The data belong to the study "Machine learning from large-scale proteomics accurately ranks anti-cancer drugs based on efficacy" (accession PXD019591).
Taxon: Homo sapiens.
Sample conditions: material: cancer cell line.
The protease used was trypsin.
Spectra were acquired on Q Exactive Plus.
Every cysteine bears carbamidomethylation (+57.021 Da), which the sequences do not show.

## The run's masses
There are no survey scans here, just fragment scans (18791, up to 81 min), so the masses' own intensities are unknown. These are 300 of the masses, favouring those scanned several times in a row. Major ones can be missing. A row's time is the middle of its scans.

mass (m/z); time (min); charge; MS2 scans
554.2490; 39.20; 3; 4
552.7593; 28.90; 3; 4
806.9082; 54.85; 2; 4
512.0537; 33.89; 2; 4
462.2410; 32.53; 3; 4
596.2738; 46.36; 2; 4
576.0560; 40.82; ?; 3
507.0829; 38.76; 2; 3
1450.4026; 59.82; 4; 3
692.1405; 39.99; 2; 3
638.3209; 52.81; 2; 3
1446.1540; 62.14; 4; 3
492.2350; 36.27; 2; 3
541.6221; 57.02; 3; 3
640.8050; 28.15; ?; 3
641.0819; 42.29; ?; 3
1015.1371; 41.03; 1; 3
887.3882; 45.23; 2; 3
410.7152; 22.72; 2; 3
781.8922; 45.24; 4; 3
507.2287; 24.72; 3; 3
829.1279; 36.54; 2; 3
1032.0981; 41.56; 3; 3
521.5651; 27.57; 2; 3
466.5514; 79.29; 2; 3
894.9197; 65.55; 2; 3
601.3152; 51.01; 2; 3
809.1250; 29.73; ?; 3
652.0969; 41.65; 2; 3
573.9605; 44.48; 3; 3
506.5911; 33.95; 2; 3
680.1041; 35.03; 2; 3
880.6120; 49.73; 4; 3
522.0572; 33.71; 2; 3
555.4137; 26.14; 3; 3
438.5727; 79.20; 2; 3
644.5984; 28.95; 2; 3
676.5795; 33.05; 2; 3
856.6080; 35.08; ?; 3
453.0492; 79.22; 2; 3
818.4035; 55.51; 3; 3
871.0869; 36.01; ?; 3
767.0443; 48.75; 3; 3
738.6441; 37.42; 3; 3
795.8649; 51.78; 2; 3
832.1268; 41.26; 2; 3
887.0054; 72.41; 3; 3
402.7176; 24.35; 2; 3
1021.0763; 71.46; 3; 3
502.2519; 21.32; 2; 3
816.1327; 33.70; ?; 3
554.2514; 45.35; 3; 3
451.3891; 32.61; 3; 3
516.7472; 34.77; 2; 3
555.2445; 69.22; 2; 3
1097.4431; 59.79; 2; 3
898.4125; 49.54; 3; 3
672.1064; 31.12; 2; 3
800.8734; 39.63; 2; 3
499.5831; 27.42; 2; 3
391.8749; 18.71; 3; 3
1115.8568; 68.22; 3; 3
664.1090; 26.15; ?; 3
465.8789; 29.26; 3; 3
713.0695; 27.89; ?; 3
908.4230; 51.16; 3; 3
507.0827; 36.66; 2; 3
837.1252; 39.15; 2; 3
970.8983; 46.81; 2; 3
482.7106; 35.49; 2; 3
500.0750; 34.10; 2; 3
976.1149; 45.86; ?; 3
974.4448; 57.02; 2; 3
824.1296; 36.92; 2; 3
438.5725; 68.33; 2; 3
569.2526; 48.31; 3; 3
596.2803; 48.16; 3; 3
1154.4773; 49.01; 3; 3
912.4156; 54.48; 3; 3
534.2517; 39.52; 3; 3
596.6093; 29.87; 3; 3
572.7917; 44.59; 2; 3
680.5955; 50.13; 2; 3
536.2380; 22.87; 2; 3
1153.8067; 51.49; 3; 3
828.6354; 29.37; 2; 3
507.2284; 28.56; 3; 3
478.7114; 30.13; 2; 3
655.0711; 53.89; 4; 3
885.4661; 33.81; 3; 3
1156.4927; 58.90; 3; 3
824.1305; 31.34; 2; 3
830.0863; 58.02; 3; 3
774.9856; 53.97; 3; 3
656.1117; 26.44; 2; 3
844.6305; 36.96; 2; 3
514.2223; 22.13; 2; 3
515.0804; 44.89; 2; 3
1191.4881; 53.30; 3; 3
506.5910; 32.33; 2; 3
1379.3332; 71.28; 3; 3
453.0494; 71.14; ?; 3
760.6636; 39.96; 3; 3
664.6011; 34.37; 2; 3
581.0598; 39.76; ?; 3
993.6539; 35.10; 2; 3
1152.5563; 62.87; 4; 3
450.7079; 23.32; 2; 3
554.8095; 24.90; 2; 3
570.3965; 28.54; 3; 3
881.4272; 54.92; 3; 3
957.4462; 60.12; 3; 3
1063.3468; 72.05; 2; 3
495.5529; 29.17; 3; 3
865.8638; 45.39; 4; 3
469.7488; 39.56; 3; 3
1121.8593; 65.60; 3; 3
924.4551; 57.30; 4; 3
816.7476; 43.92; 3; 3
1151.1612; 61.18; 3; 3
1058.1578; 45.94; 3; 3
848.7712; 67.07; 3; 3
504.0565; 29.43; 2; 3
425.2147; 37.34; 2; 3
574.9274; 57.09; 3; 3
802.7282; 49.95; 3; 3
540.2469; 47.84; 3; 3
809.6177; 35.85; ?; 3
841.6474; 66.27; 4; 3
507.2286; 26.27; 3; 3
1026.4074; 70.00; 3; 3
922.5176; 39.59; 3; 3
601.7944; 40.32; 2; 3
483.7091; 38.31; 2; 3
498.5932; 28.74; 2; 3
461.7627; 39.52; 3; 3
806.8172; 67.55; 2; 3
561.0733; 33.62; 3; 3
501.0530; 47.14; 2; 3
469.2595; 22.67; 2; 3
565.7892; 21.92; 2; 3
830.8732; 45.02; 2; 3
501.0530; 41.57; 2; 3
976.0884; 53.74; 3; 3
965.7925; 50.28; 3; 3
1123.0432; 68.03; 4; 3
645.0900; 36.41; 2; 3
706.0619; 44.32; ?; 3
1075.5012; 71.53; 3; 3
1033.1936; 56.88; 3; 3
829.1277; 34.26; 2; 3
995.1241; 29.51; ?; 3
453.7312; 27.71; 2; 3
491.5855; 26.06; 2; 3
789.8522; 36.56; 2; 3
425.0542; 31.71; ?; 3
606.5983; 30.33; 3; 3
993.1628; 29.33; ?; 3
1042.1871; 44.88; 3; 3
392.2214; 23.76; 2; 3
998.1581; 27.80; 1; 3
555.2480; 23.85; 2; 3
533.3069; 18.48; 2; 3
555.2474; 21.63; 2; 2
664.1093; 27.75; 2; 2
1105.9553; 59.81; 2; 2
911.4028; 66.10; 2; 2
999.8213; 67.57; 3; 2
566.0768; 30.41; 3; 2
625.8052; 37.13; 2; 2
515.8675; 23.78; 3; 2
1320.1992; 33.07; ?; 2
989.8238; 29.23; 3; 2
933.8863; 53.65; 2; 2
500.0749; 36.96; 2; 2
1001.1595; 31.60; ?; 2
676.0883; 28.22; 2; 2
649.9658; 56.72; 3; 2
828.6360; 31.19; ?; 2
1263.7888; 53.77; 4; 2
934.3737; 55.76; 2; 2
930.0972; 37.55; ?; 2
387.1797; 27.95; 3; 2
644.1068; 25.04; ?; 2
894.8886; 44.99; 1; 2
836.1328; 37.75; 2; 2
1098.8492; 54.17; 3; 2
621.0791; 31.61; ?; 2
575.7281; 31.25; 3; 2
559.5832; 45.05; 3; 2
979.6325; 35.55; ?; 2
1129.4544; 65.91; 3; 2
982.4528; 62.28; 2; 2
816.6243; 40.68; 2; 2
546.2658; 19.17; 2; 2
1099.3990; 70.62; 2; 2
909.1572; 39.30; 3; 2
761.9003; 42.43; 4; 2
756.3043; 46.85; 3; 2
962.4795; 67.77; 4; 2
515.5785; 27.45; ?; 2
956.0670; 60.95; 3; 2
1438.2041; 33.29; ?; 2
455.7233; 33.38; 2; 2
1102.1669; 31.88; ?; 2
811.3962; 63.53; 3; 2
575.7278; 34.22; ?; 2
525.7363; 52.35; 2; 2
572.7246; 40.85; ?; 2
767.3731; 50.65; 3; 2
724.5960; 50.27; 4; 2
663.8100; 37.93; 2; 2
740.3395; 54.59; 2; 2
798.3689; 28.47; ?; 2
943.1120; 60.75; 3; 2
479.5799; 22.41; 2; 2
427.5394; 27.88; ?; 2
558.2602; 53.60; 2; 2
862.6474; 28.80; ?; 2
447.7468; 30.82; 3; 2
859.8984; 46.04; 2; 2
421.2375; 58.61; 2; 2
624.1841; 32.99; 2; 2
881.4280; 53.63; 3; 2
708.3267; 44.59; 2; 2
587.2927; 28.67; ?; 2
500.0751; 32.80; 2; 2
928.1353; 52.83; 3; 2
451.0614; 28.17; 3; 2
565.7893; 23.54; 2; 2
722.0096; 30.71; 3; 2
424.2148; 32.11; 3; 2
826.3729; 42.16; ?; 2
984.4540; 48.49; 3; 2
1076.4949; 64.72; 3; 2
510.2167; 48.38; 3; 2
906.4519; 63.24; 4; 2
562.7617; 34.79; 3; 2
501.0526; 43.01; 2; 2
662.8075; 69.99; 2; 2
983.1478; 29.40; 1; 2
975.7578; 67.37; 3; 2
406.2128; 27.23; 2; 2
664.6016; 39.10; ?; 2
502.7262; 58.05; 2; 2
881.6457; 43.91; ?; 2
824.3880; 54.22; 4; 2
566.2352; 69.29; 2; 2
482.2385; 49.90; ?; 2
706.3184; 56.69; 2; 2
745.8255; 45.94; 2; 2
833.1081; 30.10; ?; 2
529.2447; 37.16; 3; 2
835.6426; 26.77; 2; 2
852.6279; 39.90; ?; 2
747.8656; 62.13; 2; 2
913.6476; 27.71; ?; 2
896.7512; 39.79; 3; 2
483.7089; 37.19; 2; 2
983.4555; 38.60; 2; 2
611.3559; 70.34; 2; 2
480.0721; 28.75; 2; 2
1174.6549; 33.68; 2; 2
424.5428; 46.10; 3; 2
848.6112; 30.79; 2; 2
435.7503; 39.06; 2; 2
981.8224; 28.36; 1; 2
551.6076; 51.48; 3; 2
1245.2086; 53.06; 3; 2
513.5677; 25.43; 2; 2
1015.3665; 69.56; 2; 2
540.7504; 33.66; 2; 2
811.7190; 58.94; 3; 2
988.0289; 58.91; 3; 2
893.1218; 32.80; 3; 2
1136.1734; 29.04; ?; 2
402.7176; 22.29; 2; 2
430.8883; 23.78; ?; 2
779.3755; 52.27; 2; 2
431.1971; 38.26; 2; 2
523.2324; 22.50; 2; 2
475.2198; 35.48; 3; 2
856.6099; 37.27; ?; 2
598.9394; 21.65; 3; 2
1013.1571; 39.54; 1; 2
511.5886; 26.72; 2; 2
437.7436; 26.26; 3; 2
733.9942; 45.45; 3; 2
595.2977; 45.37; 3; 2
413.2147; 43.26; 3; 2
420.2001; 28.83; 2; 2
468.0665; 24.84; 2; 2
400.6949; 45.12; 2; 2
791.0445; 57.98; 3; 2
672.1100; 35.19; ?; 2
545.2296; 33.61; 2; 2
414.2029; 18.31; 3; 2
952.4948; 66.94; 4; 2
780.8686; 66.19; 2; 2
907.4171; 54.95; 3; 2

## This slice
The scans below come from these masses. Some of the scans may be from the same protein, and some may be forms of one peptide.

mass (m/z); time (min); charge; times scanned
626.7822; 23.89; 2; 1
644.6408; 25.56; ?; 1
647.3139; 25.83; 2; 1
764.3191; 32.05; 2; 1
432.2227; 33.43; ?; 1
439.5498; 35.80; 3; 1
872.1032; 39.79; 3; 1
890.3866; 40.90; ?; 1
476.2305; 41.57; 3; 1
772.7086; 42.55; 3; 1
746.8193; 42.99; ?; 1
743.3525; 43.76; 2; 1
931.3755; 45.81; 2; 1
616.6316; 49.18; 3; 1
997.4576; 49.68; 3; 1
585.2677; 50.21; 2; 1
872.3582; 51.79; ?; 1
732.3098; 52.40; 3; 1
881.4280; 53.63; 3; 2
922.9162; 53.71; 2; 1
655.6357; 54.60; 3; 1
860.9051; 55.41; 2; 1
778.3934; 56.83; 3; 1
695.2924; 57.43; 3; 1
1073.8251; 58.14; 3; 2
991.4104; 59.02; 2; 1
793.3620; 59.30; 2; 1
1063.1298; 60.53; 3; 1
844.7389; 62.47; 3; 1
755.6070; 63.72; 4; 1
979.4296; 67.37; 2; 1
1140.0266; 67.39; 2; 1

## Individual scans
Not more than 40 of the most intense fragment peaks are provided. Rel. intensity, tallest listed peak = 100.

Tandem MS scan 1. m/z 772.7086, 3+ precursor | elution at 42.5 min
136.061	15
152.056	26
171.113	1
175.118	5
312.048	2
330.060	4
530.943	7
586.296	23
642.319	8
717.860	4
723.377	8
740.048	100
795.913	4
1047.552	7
Identified fragments:
175.118 → y1 +R
642.319 → y6
586.296 → y10^2+
171.113 → b2 +IG
717.860 → y13-H3PO4^2+
795.913 → y14-H3PO4^2+
1047.552 → b10-H3PO4
740.048 → prec-H3PO4^3+
Putative peptide: IGTLQDRPPS[Phospho]PFREPPGSER (prob. 90%)
Protein: Pleckstrin homology-like domain family B member 1 (PHLDB1, Q86UU1)

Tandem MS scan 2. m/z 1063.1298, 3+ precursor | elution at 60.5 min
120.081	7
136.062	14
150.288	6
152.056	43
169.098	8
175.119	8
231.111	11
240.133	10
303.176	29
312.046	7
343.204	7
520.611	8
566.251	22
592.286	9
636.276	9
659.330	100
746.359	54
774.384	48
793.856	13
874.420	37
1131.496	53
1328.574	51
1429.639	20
Identified fragments:
175.119 → y1 +R
303.176 → y2 +Q
659.330 → y5 +PCV
746.359 → y6 +S
874.420 → y7 +Q
1131.496 → y9 +PC
566.251 → y9^2+
592.286 → b6
636.276 → y11-H3PO4^2+
1328.574 → y12-H3PO4
1429.639 → y13-H3PO4
774.384 → b8-H3PO4
169.098 → int. PA
120.081 → imm F
Putative peptide: GSFSGRLS[Phospho]PAYSLGSLTGAS[Phospho]PCQSPCVQR (prob. 60%) or GSFS[Phospho]GRLSPAYSLGSLTGAS[Phospho]PCQSPCVQR (prob. 10%) or GS[Phospho]FSGRLSPAYSLGSLTGAS[Phospho]PCQSPCVQR (prob. 10%)
Protein: Pleckstrin homology-like domain family B member 1 (PHLDB1, Q86UU1), if the peptide is right

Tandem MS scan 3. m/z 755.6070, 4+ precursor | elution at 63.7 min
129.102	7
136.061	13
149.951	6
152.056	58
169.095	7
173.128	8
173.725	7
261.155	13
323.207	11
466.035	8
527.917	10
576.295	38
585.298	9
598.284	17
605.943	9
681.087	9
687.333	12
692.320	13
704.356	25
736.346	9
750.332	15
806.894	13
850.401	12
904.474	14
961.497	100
Identified fragments:
261.155 → y2 +NK
576.295 → y5 +SDL
704.356 → y6 +Q
904.474 → y8 +SL
961.497 → y9 +G
750.332 → b16^2+
129.102 → y1-H2O
687.333 → y6-NH3
323.207 → int. PPK
598.284 → int. PGSQLD
Putative peptide: TGSSS[Phospho]PPGGPPKPGSQLDSMLGSLQSDLNK (prob. 35%) or TGS[Phospho]SSPPGGPPKPGSQLDSMLGSLQSDLNK (prob. 10%) or TGSS[Phospho]SPPGGPPKPGSQLDSMLGSLQSDLNK (prob. 5%)
Protein: Paxillin (PXN, P49023), if the peptide is right

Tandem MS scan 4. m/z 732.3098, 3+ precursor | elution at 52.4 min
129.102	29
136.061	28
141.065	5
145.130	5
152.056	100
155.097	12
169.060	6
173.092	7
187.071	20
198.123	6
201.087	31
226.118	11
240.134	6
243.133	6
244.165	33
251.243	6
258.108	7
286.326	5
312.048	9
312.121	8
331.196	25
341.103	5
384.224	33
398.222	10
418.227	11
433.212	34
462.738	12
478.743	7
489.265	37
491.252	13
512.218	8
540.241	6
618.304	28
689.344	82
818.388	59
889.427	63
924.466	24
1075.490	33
Identified fragments:
244.165 → y2 +PK
331.196 → y3 +S
418.227 → y4 +S
489.265 → y5 +A
618.304 → y6 +E
689.344 → y7 +A
818.388 → y8 +E
889.427 → y9 +A
1075.490 → y11 +GE
129.102 → y1-H2O
540.241 → b11-H3PO4^2+
169.060 → int. EG-H2O
173.092 → int. EA-CO
187.071 → int. EG
201.087 → int. EA
243.133 → int. LE
258.108 → int. GEA
Putative peptide: SSKAS[Phospho]LGS[Phospho]LEGEAEAEASSPK (prob. 25%) or SS[Phospho]KASLGS[Phospho]LEGEAEAEASSPK (prob. 15%) or SS[Phospho]KAS[Phospho]LGSLEGEAEAEASSPK (prob. 15%) or S[Phospho]SKAS[Phospho]LGSLEGEAEAEASSPK (prob. 15%)
Protein: Neuroblast differentiation-associated protein AHNAK (AHNAK, Q09666), if the peptide is right

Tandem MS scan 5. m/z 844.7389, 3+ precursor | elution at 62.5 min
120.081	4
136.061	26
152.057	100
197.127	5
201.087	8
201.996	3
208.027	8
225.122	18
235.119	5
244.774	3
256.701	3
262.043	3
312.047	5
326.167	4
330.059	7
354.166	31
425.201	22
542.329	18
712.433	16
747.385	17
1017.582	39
Identified fragments:
542.329 → y5
712.433 → y7 +GL
1017.582 → y10 +PHA
225.122 → b2 +[Gln->pyro-Glu]-QL
354.166 → b3 +E
425.201 → b4 +A
197.127 → a2
326.167 → a3
201.087 → int. EA
235.119 → int. PH
120.081 → imm F
Putative peptide: [Gln->pyro-Glu]-QLEALENDNFQDDPHAGLPQLGK (prob. 90%)
Protein: Zinc finger HIT domain-containing protein 1 (ZNHIT1, O43257)

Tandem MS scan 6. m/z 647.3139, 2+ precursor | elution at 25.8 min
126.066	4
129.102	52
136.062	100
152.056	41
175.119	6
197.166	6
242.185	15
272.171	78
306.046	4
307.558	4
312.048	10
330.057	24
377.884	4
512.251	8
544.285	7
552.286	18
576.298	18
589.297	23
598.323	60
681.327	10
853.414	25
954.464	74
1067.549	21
Identified fragments:
175.119 → y1 +R
272.171 → y2 +P
242.185 → b2 +KL
552.286 → y6-H3PO4
681.327 → y7-H3PO4
853.414 → y9-H3PO4
954.464 → y10-H3PO4
1067.549 → y11-H3PO4
598.323 → prec-H3PO4^2+
Putative peptide: KLTATEGPGS[Phospho]PR (prob. 99%)
Protein: RBBP8 N-terminal-like protein (RBBP8NL, Q8NC74)

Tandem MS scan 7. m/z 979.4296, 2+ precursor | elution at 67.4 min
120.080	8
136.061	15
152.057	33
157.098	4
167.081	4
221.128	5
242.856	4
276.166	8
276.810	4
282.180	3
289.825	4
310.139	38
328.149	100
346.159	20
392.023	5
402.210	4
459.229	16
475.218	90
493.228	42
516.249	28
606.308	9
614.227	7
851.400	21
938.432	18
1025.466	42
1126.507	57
Identified fragments:
276.166 → y2 +TR
614.227 → y6
346.159 → b3 +[Acetyl]-TTT
493.228 → b4 +F
606.308 → b5 +L
402.210 → y4-H3PO4
459.229 → y5-H3PO4
516.249 → y6-H3PO4
851.400 → y9-H3PO4
938.432 → y10-H3PO4
1025.466 → y11-H3PO4
1126.507 → y12-H3PO4
328.149 → b3-H2O
475.218 → b4-H2O
120.080 → imm F
Putative peptide: [Acetyl]-TTTFLQTSSSTFGGGS[Phospho]TR (prob. 90%) or [Acetyl]-TTTFLQTSSSTFGGGST[Phospho]R (prob. 5%)
Protein: Keratin, type I cytoskeletal 15 (KRT15, P19012) (or a close relative), a common contaminant

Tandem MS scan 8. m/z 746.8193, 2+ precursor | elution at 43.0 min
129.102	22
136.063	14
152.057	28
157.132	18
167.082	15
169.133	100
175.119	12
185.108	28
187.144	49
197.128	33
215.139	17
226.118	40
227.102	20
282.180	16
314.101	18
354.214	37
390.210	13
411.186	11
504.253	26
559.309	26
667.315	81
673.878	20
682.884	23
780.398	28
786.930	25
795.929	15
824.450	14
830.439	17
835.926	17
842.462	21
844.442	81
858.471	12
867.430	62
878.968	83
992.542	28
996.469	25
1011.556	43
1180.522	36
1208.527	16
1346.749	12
Identified fragments:
175.119 → y1 +R
390.210 → y3 +SQ
504.253 → y4 +N
667.315 → y5 +Y
780.398 → y6 +I
867.430 → y7 +S
996.469 → y8 +E
215.139 → b2 +TL
1180.522 → y10-H3PO4
197.128 → b2-H2O
187.144 → a2
Putative peptide: TLS[Phospho]DESIYNSQR (prob. 98%)
Protein: Signal-induced proliferation-associated 1-like protein 1 (SIPA1L1, O43166)

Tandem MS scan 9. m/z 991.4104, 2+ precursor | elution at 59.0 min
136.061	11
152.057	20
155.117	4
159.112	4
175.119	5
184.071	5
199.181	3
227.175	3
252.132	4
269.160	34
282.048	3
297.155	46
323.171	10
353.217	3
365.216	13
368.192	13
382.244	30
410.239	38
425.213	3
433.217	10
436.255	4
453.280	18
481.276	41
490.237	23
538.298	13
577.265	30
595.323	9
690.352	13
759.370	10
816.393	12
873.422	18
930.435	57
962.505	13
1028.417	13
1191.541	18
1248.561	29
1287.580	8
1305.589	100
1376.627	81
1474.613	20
Identified fragments:
175.119 → y1 +R
433.217 → y5
490.237 → y6 +G
577.265 → y7 +S
690.352 → y8 +L
1028.417 → y12
1474.613 → y18
282.048 → b3 +GGS[Phospho]
759.370 → y9-H3PO4
816.393 → y10-H3PO4
873.422 → y11-H3PO4
930.435 → y12-H3PO4
1191.541 → y15-H3PO4
1248.561 → y16-H3PO4
1305.589 → y17-H3PO4
1376.627 → y18-H3PO4
184.071 → b3-H3PO4
297.155 → b4-H3PO4
410.239 → b5-H3PO4
481.276 → b6-H3PO4
538.298 → b7-H3PO4
595.323 → b8-H3PO4
199.181 → int. LL-CO
227.175 → int. LL
Putative peptide: GGS[Phospho]LLAGGGGFGGGS[Phospho]LSGGGGSR (prob. 99%)
Protein: Keratin, type I cytoskeletal 15 (KRT15, P19012) (or a close relative), a common contaminant

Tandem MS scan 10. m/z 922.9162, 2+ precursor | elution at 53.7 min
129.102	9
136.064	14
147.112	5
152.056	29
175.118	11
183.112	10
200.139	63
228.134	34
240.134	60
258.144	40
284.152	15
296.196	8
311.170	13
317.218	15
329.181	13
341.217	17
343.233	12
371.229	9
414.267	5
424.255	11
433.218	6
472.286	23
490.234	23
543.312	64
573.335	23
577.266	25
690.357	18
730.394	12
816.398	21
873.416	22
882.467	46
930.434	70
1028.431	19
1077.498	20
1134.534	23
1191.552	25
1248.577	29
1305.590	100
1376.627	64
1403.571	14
Against scan 9, this peptide measures about 136.99 Da lighter. The peaks in common include scan 9's y1, y5, y6, y7, y8 and y12.
Identified fragments:
175.118 → y1 +R
433.218 → y5
490.234 → y6 +G
577.266 → y7 +S
690.357 → y8 +L
1028.431 → y12
1403.571 → y17
258.144 → b3 +GSL
371.229 → b4 +L
816.398 → y10-H3PO4
873.416 → y11-H3PO4
930.434 → y12-H3PO4
1077.498 → y13-H3PO4
1134.534 → y14-H3PO4
1191.552 → y15-H3PO4
1248.577 → y16-H3PO4
1305.590 → y17-H3PO4
1376.627 → y18-H3PO4
240.134 → b3-H2O
424.255 → b5-H2O
343.233 → a4
Putative peptide: GSLLAGGGGFGGGS[Phospho]LSGGGGSR (prob. 99%)
Protein: Keratin, type I cytoskeletal 15 (KRT15, P19012) (or a close relative), a common contaminant

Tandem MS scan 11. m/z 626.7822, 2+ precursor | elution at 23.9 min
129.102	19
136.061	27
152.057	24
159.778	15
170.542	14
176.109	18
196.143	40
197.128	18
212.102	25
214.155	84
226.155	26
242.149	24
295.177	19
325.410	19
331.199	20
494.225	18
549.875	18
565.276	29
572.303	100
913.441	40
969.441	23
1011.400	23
Identified fragments:
331.199 → y3 +SPK
572.303 → y6 +PGS
1011.400 → y10
242.149 → b2 +QI
129.102 → y1-H2O
226.155 → y2-H2O
913.441 → y10-H3PO4
295.177 → b3-H2O
214.155 → a2
Putative peptide: QIASNS[Phospho]PGSSPK (prob. 75%) or QIAS[Phospho]NSPGSSPK (prob. 15%)
Protein: Protein TANC1 (TANC1, Q9C0D5)

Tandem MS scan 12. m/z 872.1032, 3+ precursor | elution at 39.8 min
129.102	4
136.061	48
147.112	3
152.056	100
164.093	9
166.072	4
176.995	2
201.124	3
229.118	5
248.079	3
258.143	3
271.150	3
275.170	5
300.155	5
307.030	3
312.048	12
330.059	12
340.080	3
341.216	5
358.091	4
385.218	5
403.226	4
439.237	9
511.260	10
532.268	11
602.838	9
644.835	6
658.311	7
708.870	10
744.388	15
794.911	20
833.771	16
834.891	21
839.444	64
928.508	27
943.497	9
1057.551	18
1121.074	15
Identified fragments:
147.112 → y1 +K
275.170 → y2 +Q
403.226 → y3 +Q
532.268 → y4 +E
928.508 → y8
271.150 → b2 +RN
658.311 → b11^2+
129.102 → y1-H2O
258.143 → y2-NH3
385.218 → y3-H2O
439.237 → b4-H3PO4
511.260 → b9-H3PO4^2+
644.835 → b12-H3PO4^2+
708.870 → b14-H3PO4^2+
744.388 → b15-H3PO4^2+
794.911 → b16-H3PO4^2+
834.891 → b16-H2O^2+
943.497 → b19-H3PO4^2+
1057.551 → b21-H3PO4^2+
839.444 → prec-H3PO4^3+
201.124 → int. SL
229.118 → int. VE
Putative peptide: RNS[Phospho]VERPAEPVAGAATPSLVEQQK (prob. 99%)
Protein: Death-inducer obliterator 1 (DIDO1, Q9BTC0)

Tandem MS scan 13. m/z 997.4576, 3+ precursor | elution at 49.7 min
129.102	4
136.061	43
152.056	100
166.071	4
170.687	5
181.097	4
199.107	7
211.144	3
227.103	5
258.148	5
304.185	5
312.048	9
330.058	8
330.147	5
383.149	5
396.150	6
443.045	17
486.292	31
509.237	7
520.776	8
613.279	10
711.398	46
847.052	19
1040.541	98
Identified fragments:
486.292 → y4
711.398 → y6 +PQ
1040.541 → y9 +PTM
520.776 → y9^2+
258.148 → b2 +KE
613.279 → b5 +EPE
129.102 → y1-H2O
181.097 → int. PT-H2O
199.107 → int. PT
211.144 → int. IP
227.103 → int. EP
330.147 → int. PTM
Putative peptide: KEEPEPETEAVS[Phospho]SSQEIPTMPQPIEK (prob. 20%) or KEEPEPETEAVSS[Phospho]SQEIPTMPQPIEK (prob. 15%) or KEEPEPETEAVSSS[Phospho]QEIPTMPQPIEK (prob. 15%) or KEEPEPET[Phospho]EAVSSSQEIPTMPQPIEK (prob. 10%)
Protein: Zinc finger MYND domain-containing protein 11 (ZMYND11, Q15326), if the peptide is right

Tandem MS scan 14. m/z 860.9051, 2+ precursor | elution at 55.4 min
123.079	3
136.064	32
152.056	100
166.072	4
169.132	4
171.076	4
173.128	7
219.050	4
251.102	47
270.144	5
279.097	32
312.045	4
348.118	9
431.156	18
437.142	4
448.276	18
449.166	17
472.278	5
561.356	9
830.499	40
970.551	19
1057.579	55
Identified fragments:
448.276 → y4
561.356 → y5 +L
830.499 → y8 +PTA
279.097 → b2 +DY
970.551 → y10-H3PO4
1057.579 → y11-H3PO4
348.118 → b3-H2O
449.166 → b4-H2O
251.102 → a2
270.144 → int. PTA
437.142 → int. AS[Phospho]PT
Putative peptide: DYSTVSAS[Phospho]PTALSTLK (prob. 85%)
Protein: Rho guanine nucleotide exchange factor 5 (ARHGEF5, Q12774)

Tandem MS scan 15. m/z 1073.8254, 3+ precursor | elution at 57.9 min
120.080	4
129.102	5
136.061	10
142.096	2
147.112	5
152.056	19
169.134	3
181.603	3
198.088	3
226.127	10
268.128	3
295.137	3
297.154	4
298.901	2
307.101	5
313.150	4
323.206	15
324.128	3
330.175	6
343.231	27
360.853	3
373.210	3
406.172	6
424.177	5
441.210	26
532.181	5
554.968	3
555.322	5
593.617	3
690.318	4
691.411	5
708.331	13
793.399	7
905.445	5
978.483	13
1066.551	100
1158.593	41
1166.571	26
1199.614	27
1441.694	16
Identified fragments:
147.112 → y1 +K
343.231 → y3 +PV
793.399 → y7
978.483 → y9 +AN
1166.571 → y11 +TS
1441.694 → y13 +FQ
905.445 → y17^2+
1066.551 → y20^2+ +PPK
1158.593 → y22^2+ +PS
129.102 → y1-H2O
313.150 → b4-H3PO4
441.210 → b5-H3PO4
323.206 → int. PPK
120.080 → imm F
Putative peptide: GSVS[Phospho]QPST[Phospho]PSPPKPTGIFQTSANSSFEPVK (prob. 35%) or GS[Phospho]VSQPST[Phospho]PSPPKPTGIFQTSANSSFEPVK (prob. 20%) or GSVS[Phospho]QPS[Phospho]TPSPPKPTGIFQTSANSSFEPVK (prob. 20%) or GS[Phospho]VSQPS[Phospho]TPSPPKPTGIFQTSANSSFEPVK (prob. 10%)
Protein: Protein transport protein Sec16A (SEC16A, O15027)

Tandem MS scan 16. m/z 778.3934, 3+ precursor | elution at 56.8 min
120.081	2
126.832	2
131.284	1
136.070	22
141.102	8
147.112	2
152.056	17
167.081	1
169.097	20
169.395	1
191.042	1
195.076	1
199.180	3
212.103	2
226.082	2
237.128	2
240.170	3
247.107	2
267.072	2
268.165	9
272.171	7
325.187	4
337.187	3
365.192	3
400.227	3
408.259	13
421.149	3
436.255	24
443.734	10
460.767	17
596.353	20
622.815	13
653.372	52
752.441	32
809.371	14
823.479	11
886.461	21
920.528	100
Identified fragments:
272.171 → y2 +PR
400.227 → y3 +Q
596.353 → y5 +PV
653.372 → y6 +G
752.441 → y7 +V
823.479 → y8 +A
920.528 → y9 +P
460.767 → y9^2+
267.072 → b2 +VS[Phospho]
421.149 → b4 +PG
169.097 → b2-H3PO4
436.255 → b5-H3PO4
212.103 → int. PN
268.165 → int. PGL
325.187 → int. PNL
Putative peptide: VS[Phospho]PGLPSPNLENGAPAVGPVQPR (prob. 90%)
Protein: LIM domain-containing protein 1 (LIMD1, Q9UGP4)

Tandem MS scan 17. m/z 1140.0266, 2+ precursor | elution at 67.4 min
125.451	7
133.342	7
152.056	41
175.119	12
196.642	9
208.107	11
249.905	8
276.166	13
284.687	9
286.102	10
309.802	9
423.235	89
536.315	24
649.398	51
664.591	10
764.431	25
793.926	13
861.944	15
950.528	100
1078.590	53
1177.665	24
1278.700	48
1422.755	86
Identified fragments:
175.119 → y1 +R
276.166 → y2 +T
423.235 → y3 +F
536.315 → y4 +I
649.398 → y5 +L
764.431 → y6 +D
950.528 → y8 +SV
1078.590 → y9 +Q
1177.665 → y10 +V
1278.700 → y11 +T
1422.755 → y13 +GS
286.102 → b3-H2O
Putative peptide: DTSSS[Phospho]PTTGSTVQSVDLIFTR (prob. 55%) or DTSS[Phospho]SPTTGSTVQSVDLIFTR (prob. 15%) or DTS[Phospho]SSPTTGSTVQSVDLIFTR (prob. 10%) or DT[Phospho]SSSPTTGSTVQSVDLIFTR (prob. 5%)
Protein: RWD domain-containing protein 2B (RWDD2B, P57060)

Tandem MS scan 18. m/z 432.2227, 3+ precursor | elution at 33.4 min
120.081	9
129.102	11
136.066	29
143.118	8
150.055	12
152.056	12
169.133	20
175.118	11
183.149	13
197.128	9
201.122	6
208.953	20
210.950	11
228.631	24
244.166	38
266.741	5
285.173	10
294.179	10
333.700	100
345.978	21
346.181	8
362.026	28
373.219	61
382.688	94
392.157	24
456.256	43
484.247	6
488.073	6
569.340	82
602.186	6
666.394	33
Identified fragments:
175.118 → y1 +R
373.219 → y3 +PT
569.340 → y5 +PV
285.173 → y5^2+
666.394 → y6 +P
333.700 → y6^2+
129.102 → b2^2+ +KK
294.179 → int. PPV
Putative peptide: KKY[Phospho]EPPVPTR (prob. 99%)
Protein: 26S proteasome regulatory subunit 4 (PSMC1, P62191)

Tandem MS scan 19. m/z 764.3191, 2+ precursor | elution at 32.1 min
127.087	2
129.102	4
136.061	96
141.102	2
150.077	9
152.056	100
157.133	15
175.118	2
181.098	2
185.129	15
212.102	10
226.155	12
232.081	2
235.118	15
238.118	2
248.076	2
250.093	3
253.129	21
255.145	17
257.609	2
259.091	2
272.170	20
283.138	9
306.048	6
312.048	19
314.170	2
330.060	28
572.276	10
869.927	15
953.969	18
Identified fragments:
175.118 → y1 +R
272.170 → y2 +P
185.129 → b2 +AL
314.170 → b3 +E
255.145 → y2-NH3
572.276 → y6-H3PO4
157.133 → a2
Putative peptide: ALEEGDGSVSGSS[Phospho]PR (prob. 65%) or ALEEGDGSVS[Phospho]GSSPR (prob. 15%) or ALEEGDGSVSGS[Phospho]SPR (prob. 10%)
Protein: Formin-binding protein 4 (FNBP4, Q8N3X1)

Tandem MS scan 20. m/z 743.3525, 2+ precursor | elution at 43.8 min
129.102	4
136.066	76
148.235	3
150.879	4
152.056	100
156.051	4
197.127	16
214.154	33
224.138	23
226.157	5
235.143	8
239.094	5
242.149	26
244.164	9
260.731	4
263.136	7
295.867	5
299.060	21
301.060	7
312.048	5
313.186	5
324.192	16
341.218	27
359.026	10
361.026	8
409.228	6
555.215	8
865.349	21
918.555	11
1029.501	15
Identified fragments:
244.164 → y2 +PK
555.215 → y5 +GSS[Phospho]
242.149 → b2 +QL
341.218 → b3 +V
129.102 → y1-H2O
226.157 → y2-H2O
313.186 → y3-H3PO4
865.349 → y8-H2O
224.138 → b2-H2O
324.192 → b3-NH3
214.154 → a2
Putative peptide: QLVYVEQAGSS[Phospho]PK (prob. 85%)
Protein: Rho GTPase-activating protein 39 (ARHGAP39, Q9C0H5)

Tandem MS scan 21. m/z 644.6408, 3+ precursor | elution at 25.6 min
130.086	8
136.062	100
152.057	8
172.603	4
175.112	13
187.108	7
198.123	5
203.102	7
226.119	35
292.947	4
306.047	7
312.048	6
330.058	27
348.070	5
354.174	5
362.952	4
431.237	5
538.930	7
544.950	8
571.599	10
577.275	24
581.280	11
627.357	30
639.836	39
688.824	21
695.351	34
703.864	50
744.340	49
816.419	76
Identified fragments:
431.237 → y4
627.357 → y6 +PV
581.280 → y11^2+
688.824 → y14^2+ +GAS
577.275 → y17^3+ +PQQ
203.102 → b2 +TT
639.836 → y14-H3PO4^2+
703.864 → y15-H3PO4^2+
744.340 → y15-NH3^2+
816.419 → y17-H3PO4^2+
198.123 → int. PQ-CO
226.119 → int. PQ
354.174 → int. PQQ
Putative peptide: TTPQQGASGPGRS[Phospho]PVGQAR (prob. 85%)
Protein: Rho guanine nucleotide exchange factor 5 (ARHGEF5, Q12774)

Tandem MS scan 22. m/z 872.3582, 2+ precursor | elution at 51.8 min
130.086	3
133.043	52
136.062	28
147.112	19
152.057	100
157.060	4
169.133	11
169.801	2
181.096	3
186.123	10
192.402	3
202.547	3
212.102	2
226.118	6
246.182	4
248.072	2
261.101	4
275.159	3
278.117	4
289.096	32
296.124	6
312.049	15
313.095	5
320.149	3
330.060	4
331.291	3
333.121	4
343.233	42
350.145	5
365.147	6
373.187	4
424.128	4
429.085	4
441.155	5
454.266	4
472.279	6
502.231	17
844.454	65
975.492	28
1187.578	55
Identified fragments:
147.112 → y1 +K
246.182 → y2 +V
343.233 → y3 +P
472.279 → y4 +E
844.454 → y7 +PQF
975.492 → y8 +M
1187.578 → y10 +PD
289.096 → b3 +GAC
130.086 → y1-NH3
454.266 → y4-H2O
261.101 → a3
226.118 → int. PQ
248.072 → int. CS
373.187 → int. PQF
429.085 → int. CST[Phospho]
502.231 → int. PQFE
133.043 → imm C(cam)
Putative peptide: GACST[Phospho]PDMPQFEPVK (prob. 65%) or GACS[Phospho]TPDMPQFEPVK (prob. 35%)
Protein: Band 4.1-like protein 1 (EPB41L1, Q9H4G0)

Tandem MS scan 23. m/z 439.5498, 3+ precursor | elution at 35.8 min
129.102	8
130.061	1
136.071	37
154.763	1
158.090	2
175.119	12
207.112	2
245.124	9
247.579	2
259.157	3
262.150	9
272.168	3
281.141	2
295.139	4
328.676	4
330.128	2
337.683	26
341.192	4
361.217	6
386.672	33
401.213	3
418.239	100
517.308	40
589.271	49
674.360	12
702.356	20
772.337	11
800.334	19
Identified fragments:
175.119 → y1 +R
262.150 → y2 +S
361.217 → y3 +V
418.239 → y4 +G
517.308 → y5 +V
259.157 → y5^2+
800.334 → b6
158.090 → y1-NH3
245.124 → y2-NH3
401.213 → y4-NH3
589.271 → b5-H3PO4
295.139 → b5-H3PO4^2+
702.356 → b6-H3PO4
207.112 → a2
772.337 → a6
Putative peptide: YARS[Phospho]EIVGVSR (prob. 99%)
Protein: Plakophilin-2 (PKP2, Q99959)

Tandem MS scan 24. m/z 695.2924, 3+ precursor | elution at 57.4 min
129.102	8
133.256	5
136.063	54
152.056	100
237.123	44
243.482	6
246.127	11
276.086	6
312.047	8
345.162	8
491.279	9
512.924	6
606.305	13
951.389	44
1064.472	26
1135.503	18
Identified fragments:
491.279 → y4
606.305 → y5 +D
951.389 → y8 +DDD
1064.472 → y9 +I
1135.503 → y10 +A
129.102 → y1-H2O
237.123 → a2
Putative peptide: TYS[Phospho]MICLAIDDDDKTDK (prob. 45%) or TY[Phospho]SMICLAIDDDDKTDK (prob. 25%) or T[Phospho]YSMICLAIDDDDKTDK (prob. 20%)
Protein: Rhophilin-2 (RHPN2, Q8IUC4)

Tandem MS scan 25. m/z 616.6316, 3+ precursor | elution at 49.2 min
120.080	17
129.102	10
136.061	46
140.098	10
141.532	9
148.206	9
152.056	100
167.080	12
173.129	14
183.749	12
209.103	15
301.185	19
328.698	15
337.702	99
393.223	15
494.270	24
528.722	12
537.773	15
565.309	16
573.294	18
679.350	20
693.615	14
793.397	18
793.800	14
Identified fragments:
393.223 → y3 +FAR
494.270 → y4 +T
565.309 → y5 +A
679.350 → y6 +N
793.397 → y7 +N
573.294 → y11^2+
209.103 → b2 +AH
120.080 → imm F
Putative peptide: AHTLLS[Phospho]PPSANNATFAR (prob. 80%) or AHT[Phospho]LLSPPSANNATFAR (prob. 10%)
Protein: DNA polymerase delta subunit 2 (POLD2, P49005)

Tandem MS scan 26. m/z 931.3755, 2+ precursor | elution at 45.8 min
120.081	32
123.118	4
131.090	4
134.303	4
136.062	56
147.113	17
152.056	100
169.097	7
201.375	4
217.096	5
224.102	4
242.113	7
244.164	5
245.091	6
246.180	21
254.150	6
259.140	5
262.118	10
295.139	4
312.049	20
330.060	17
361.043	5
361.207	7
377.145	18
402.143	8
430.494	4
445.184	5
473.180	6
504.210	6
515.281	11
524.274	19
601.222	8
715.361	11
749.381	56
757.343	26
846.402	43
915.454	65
Identified fragments:
147.113 → y1 +K
246.180 → y2 +V
361.207 → y3 +D
524.274 → y4 +Y
749.381 → y7 +PGA
262.118 → b2 +FN
377.145 → b3 +D
915.454 → y9-H3PO4
245.091 → b2-NH3
601.222 → b6-NH3
169.097 → int. AP
224.102 → int. PSG-H2O
242.113 → int. PSG
402.143 → int. PSGC
473.180 → int. PSGCA
504.210 → int. PGAYD
120.081 → imm F
Putative peptide: FNDPSGCAPS[Phospho]PGAYDVK (prob. 99%)
Protein: Hyaluronan mediated motility receptor (HMMR, O75330)

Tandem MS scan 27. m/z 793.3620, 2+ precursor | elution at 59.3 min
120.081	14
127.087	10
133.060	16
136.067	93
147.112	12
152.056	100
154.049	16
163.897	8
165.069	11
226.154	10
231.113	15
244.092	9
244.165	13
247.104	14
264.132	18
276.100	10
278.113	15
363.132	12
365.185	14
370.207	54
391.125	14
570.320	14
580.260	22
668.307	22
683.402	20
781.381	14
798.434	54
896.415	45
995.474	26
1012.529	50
Identified fragments:
147.112 → y1 +K
244.165 → y2 +P
668.307 → y6
781.381 → y7 +L
896.415 → y8 +D
995.474 → y9 +V
226.154 → y2-H2O
370.207 → y4-H3PO4
570.320 → y6-H3PO4
683.402 → y7-H3PO4
798.434 → y8-H3PO4
1012.529 → y10-H3PO4
244.092 → int. QD
276.100 → int. M[Oxidation]Q
363.132 → int. SM[Oxidation]Q
391.125 → int. M[Oxidation]QD
Putative peptide: ISM[Oxidation]QDVDLSLGS[Phospho]PK (prob. 99%)
Protein: Neuroblast differentiation-associated protein AHNAK (AHNAK, Q09666)

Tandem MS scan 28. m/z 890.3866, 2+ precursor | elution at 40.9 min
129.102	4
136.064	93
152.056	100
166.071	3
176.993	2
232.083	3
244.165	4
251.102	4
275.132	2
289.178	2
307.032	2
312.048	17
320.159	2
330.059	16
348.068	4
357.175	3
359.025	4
Identified fragments:
244.165 → y2 +PK
320.159 → b3 +GVY
129.102 → a2
Putative peptide: GVYSSTNELTTDST[Phospho]PK (prob. 25%) or GVYSSTNELTTDS[Phospho]TPK (prob. 15%) or GVYSSTNELTT[Phospho]DSTPK (prob. 5%) or GVYSSTNELT[Phospho]TDSTPK (prob. 5%)
Protein: NEDD4-binding protein 1 (N4BP1, O75113), if the peptide is right

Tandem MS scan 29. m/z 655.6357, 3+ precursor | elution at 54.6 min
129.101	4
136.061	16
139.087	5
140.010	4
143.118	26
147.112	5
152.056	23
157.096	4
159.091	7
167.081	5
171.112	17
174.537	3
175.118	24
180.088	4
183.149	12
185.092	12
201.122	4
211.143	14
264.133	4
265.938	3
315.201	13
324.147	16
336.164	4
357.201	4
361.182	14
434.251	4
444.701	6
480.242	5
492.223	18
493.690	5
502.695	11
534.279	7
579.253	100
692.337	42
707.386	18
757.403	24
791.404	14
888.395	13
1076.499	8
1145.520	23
Identified fragments:
175.118 → y1 +R
361.182 → y3 +AD
492.223 → y4 +M
579.253 → y5 +S
692.337 → y6 +I
791.404 → y7 +V
171.112 → b2 +VA
143.118 → a2
183.149 → int. PL-CO
201.122 → int. IS
211.143 → int. PL
324.147 → int. WH
534.279 → int. PLWH
159.091 → imm W
Putative peptide: VAPLWHSS[Phospho]SEVISMADR (prob. 40%) or VAPLWHSSS[Phospho]EVISMADR (prob. 35%) or VAPLWHS[Phospho]SSEVISMADR (prob. 10%)
Protein: Signal-induced proliferation-associated 1-like protein 1 (SIPA1L1, O43166)

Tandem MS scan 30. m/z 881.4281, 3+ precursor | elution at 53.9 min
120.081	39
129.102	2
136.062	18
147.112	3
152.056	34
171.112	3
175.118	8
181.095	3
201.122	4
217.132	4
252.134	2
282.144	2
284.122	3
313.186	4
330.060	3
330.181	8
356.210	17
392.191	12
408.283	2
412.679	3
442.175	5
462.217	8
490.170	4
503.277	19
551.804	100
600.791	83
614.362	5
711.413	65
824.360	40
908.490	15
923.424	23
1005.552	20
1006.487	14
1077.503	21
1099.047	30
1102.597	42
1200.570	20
Identified fragments:
175.118 → y1 +R
614.362 → y5
711.413 → y6 +P
356.210 → y6^2+
1006.487 → y9 +GAS[Phospho]
1200.570 → y11 +PP
600.791 → y11^2+
201.122 → b2 +IS
908.490 → y9-H3PO4
1005.552 → y10-H3PO4
503.277 → y10-H3PO4^2+
1102.597 → y11-H3PO4
551.804 → y11-H3PO4^2+
1099.047 → y22-H3PO4^2+
330.181 → b3-H2O
171.112 → int. AV
252.134 → int. PPG
282.144 → int. PPS
284.122 → int. PDA
442.175 → int. PPSC
490.170 → int. PPGAS[Phospho]
120.081 → imm F
Putative peptide: ISFPPSCPDAVVATPPGAS[Phospho]PPVKDR (prob. 90%)
Protein: Actin filament-associated protein 1-like 2 (AFAP1L2, Q8N4X5)

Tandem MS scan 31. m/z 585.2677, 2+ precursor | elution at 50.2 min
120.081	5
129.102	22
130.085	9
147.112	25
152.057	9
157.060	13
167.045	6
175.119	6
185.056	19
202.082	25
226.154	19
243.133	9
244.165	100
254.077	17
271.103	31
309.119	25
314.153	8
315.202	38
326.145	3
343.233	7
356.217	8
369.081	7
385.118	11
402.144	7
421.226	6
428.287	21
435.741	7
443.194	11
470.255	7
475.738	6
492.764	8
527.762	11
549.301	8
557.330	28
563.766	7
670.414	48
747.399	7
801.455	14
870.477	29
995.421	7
Identified fragments:
147.112 → y1 +K
244.165 → y2 +P
315.202 → y3 +A
428.287 → y4 +L
557.330 → y5 +E
670.414 → y6 +L
801.455 → y7 +M
202.082 → b2 +SN
369.081 → b3 +S[Phospho]
129.102 → y1-H2O
130.085 → y1-NH3
226.154 → y2-H2O
870.477 → y8-H3PO4
435.741 → y8-H3PO4^2+
492.764 → y9-H3PO4^2+
185.056 → b2-NH3
271.103 → b3-H3PO4
402.144 → b4-H3PO4
243.133 → int. LE
356.217 → int. LEL
Putative peptide: SNS[Phospho]MLELAPK (prob. 99%)
Protein: Cingulin (CGN, Q9P2M7)

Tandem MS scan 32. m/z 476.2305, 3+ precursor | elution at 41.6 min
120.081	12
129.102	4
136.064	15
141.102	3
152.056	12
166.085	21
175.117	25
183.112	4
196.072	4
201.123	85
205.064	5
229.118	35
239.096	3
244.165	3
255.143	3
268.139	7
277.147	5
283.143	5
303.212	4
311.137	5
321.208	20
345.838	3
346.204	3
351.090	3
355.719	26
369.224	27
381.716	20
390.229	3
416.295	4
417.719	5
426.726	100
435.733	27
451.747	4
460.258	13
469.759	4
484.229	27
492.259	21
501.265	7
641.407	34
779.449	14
Identified fragments:
175.117 → y1 +R
303.212 → y2 +K
416.295 → y3 +L
641.407 → y5 +PQ
321.208 → y5^2+
229.118 → b2 +DL
355.719 → y6-H3PO4^2+
501.265 → y9-H3PO4^2+
201.123 → a2
Putative peptide: DLVM[Oxidation]GSS[Phospho]PQLKR (prob. 95%)
Protein: Ankyrin repeat domain-containing protein SOWAHC (SOWAHC, Q53LP3)

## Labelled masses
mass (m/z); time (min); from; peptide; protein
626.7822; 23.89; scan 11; QIASNS[Phospho]PGSSPK (site uncertain); TANC1
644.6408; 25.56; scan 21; TTPQQGASGPGRS[Phospho]PVGQAR; ARHGEF5
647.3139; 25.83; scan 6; KLTATEGPGS[Phospho]PR; RBBP8NL
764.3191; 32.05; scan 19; ALEEGDGSVSGSS[Phospho]PR (site uncertain); FNBP4
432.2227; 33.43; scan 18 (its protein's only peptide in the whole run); KKY[Phospho]EPPVPTR; PSMC1 (rests on one peptide)
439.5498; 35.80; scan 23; YARS[Phospho]EIVGVSR; PKP2
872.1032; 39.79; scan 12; RNS[Phospho]VERPAEPVAGAATPSLVEQQK; DIDO1
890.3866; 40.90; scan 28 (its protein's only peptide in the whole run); GVYSSTNELTTDST[Phospho]PK (only a guess); N4BP1, if the peptide is right (rests on one peptide)
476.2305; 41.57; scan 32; DLVM[Oxidation]GSS[Phospho]PQLKR; SOWAHC
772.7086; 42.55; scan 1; IGTLQDRPPS[Phospho]PFREPPGSER; PHLDB1
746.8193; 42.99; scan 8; TLS[Phospho]DESIYNSQR; SIPA1L1
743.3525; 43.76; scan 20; QLVYVEQAGSS[Phospho]PK; ARHGAP39
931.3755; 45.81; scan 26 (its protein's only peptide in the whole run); FNDPSGCAPS[Phospho]PGAYDVK; HMMR (rests on one peptide)
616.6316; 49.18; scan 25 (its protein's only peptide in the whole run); AHTLLS[Phospho]PPSANNATFAR (site uncertain); POLD2 (rests on one peptide)
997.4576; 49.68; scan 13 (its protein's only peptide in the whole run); KEEPEPETEAVS[Phospho]SSQEIPTMPQPIEK (only a guess); ZMYND11, if the peptide is right (rests on one peptide)
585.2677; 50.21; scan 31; SNS[Phospho]MLELAPK; CGN
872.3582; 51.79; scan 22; GACST[Phospho]PDMPQFEPVK (site uncertain); EPB41L1
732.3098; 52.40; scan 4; SSKAS[Phospho]LGS[Phospho]LEGEAEAEASSPK (only a guess); AHNAK, if the peptide is right
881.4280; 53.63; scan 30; ISFPPSCPDAVVATPPGAS[Phospho]PPVKDR; AFAP1L2
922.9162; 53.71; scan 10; GSLLAGGGGFGGGS[Phospho]LSGGGGSR; KRT15 (or a close relative), a contaminant
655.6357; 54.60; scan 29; VAPLWHSS[Phospho]SEVISMADR (site uncertain); SIPA1L1
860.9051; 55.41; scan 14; DYSTVSAS[Phospho]PTALSTLK; ARHGEF5
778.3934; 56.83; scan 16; VS[Phospho]PGLPSPNLENGAPAVGPVQPR; LIMD1
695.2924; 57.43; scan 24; TYS[Phospho]MICLAIDDDDKTDK (site uncertain); RHPN2
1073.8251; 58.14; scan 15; GSVS[Phospho]QPST[Phospho]PSPPKPTGIFQTSANSSFEPVK (site uncertain); SEC16A
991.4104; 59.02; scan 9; GGS[Phospho]LLAGGGGFGGGS[Phospho]LSGGGGSR; KRT15 (or a close relative), a contaminant
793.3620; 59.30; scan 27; ISM[Oxidation]QDVDLSLGS[Phospho]PK; AHNAK
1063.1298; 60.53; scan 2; GSFSGRLS[Phospho]PAYSLGSLTGAS[Phospho]PCQSPCVQR (uncertain); PHLDB1, if the peptide is right
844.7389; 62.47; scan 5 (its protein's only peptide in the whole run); [Gln->pyro-Glu]-QLEALENDNFQDDPHAGLPQLGK; ZNHIT1 (rests on one peptide)
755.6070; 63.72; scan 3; TGSSS[Phospho]PPGGPPKPGSQLDSMLGSLQSDLNK (only a guess); PXN, if the peptide is right
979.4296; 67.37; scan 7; [Acetyl]-TTTFLQTSSSTFGGGS[Phospho]TR (site uncertain); KRT15 (or a close relative), a contaminant
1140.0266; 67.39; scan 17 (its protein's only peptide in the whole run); DTSSS[Phospho]PTTGSTVQSVDLIFTR (site uncertain); RWDD2B (rests on one peptide)

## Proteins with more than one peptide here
- Scans 7, 9 and 10: 3 peptides of Keratin, type I cytoskeletal 15 (KRT15, P19012), a common contaminant. These scans cover residues 2-42 of its 456 residues.
- Scans 8 and 29: 2 peptides of Signal-induced proliferation-associated 1-like protein 1 (SIPA1L1, O43166). These scans cover residues 1359-1375 and 1583-1594 of its 1804 residues.
- Scans 14 and 21: 2 peptides of Rho guanine nucleotide exchange factor 5 (ARHGEF5, Q12774). These scans cover residues 655-670 and 971-989 of its 1597 residues.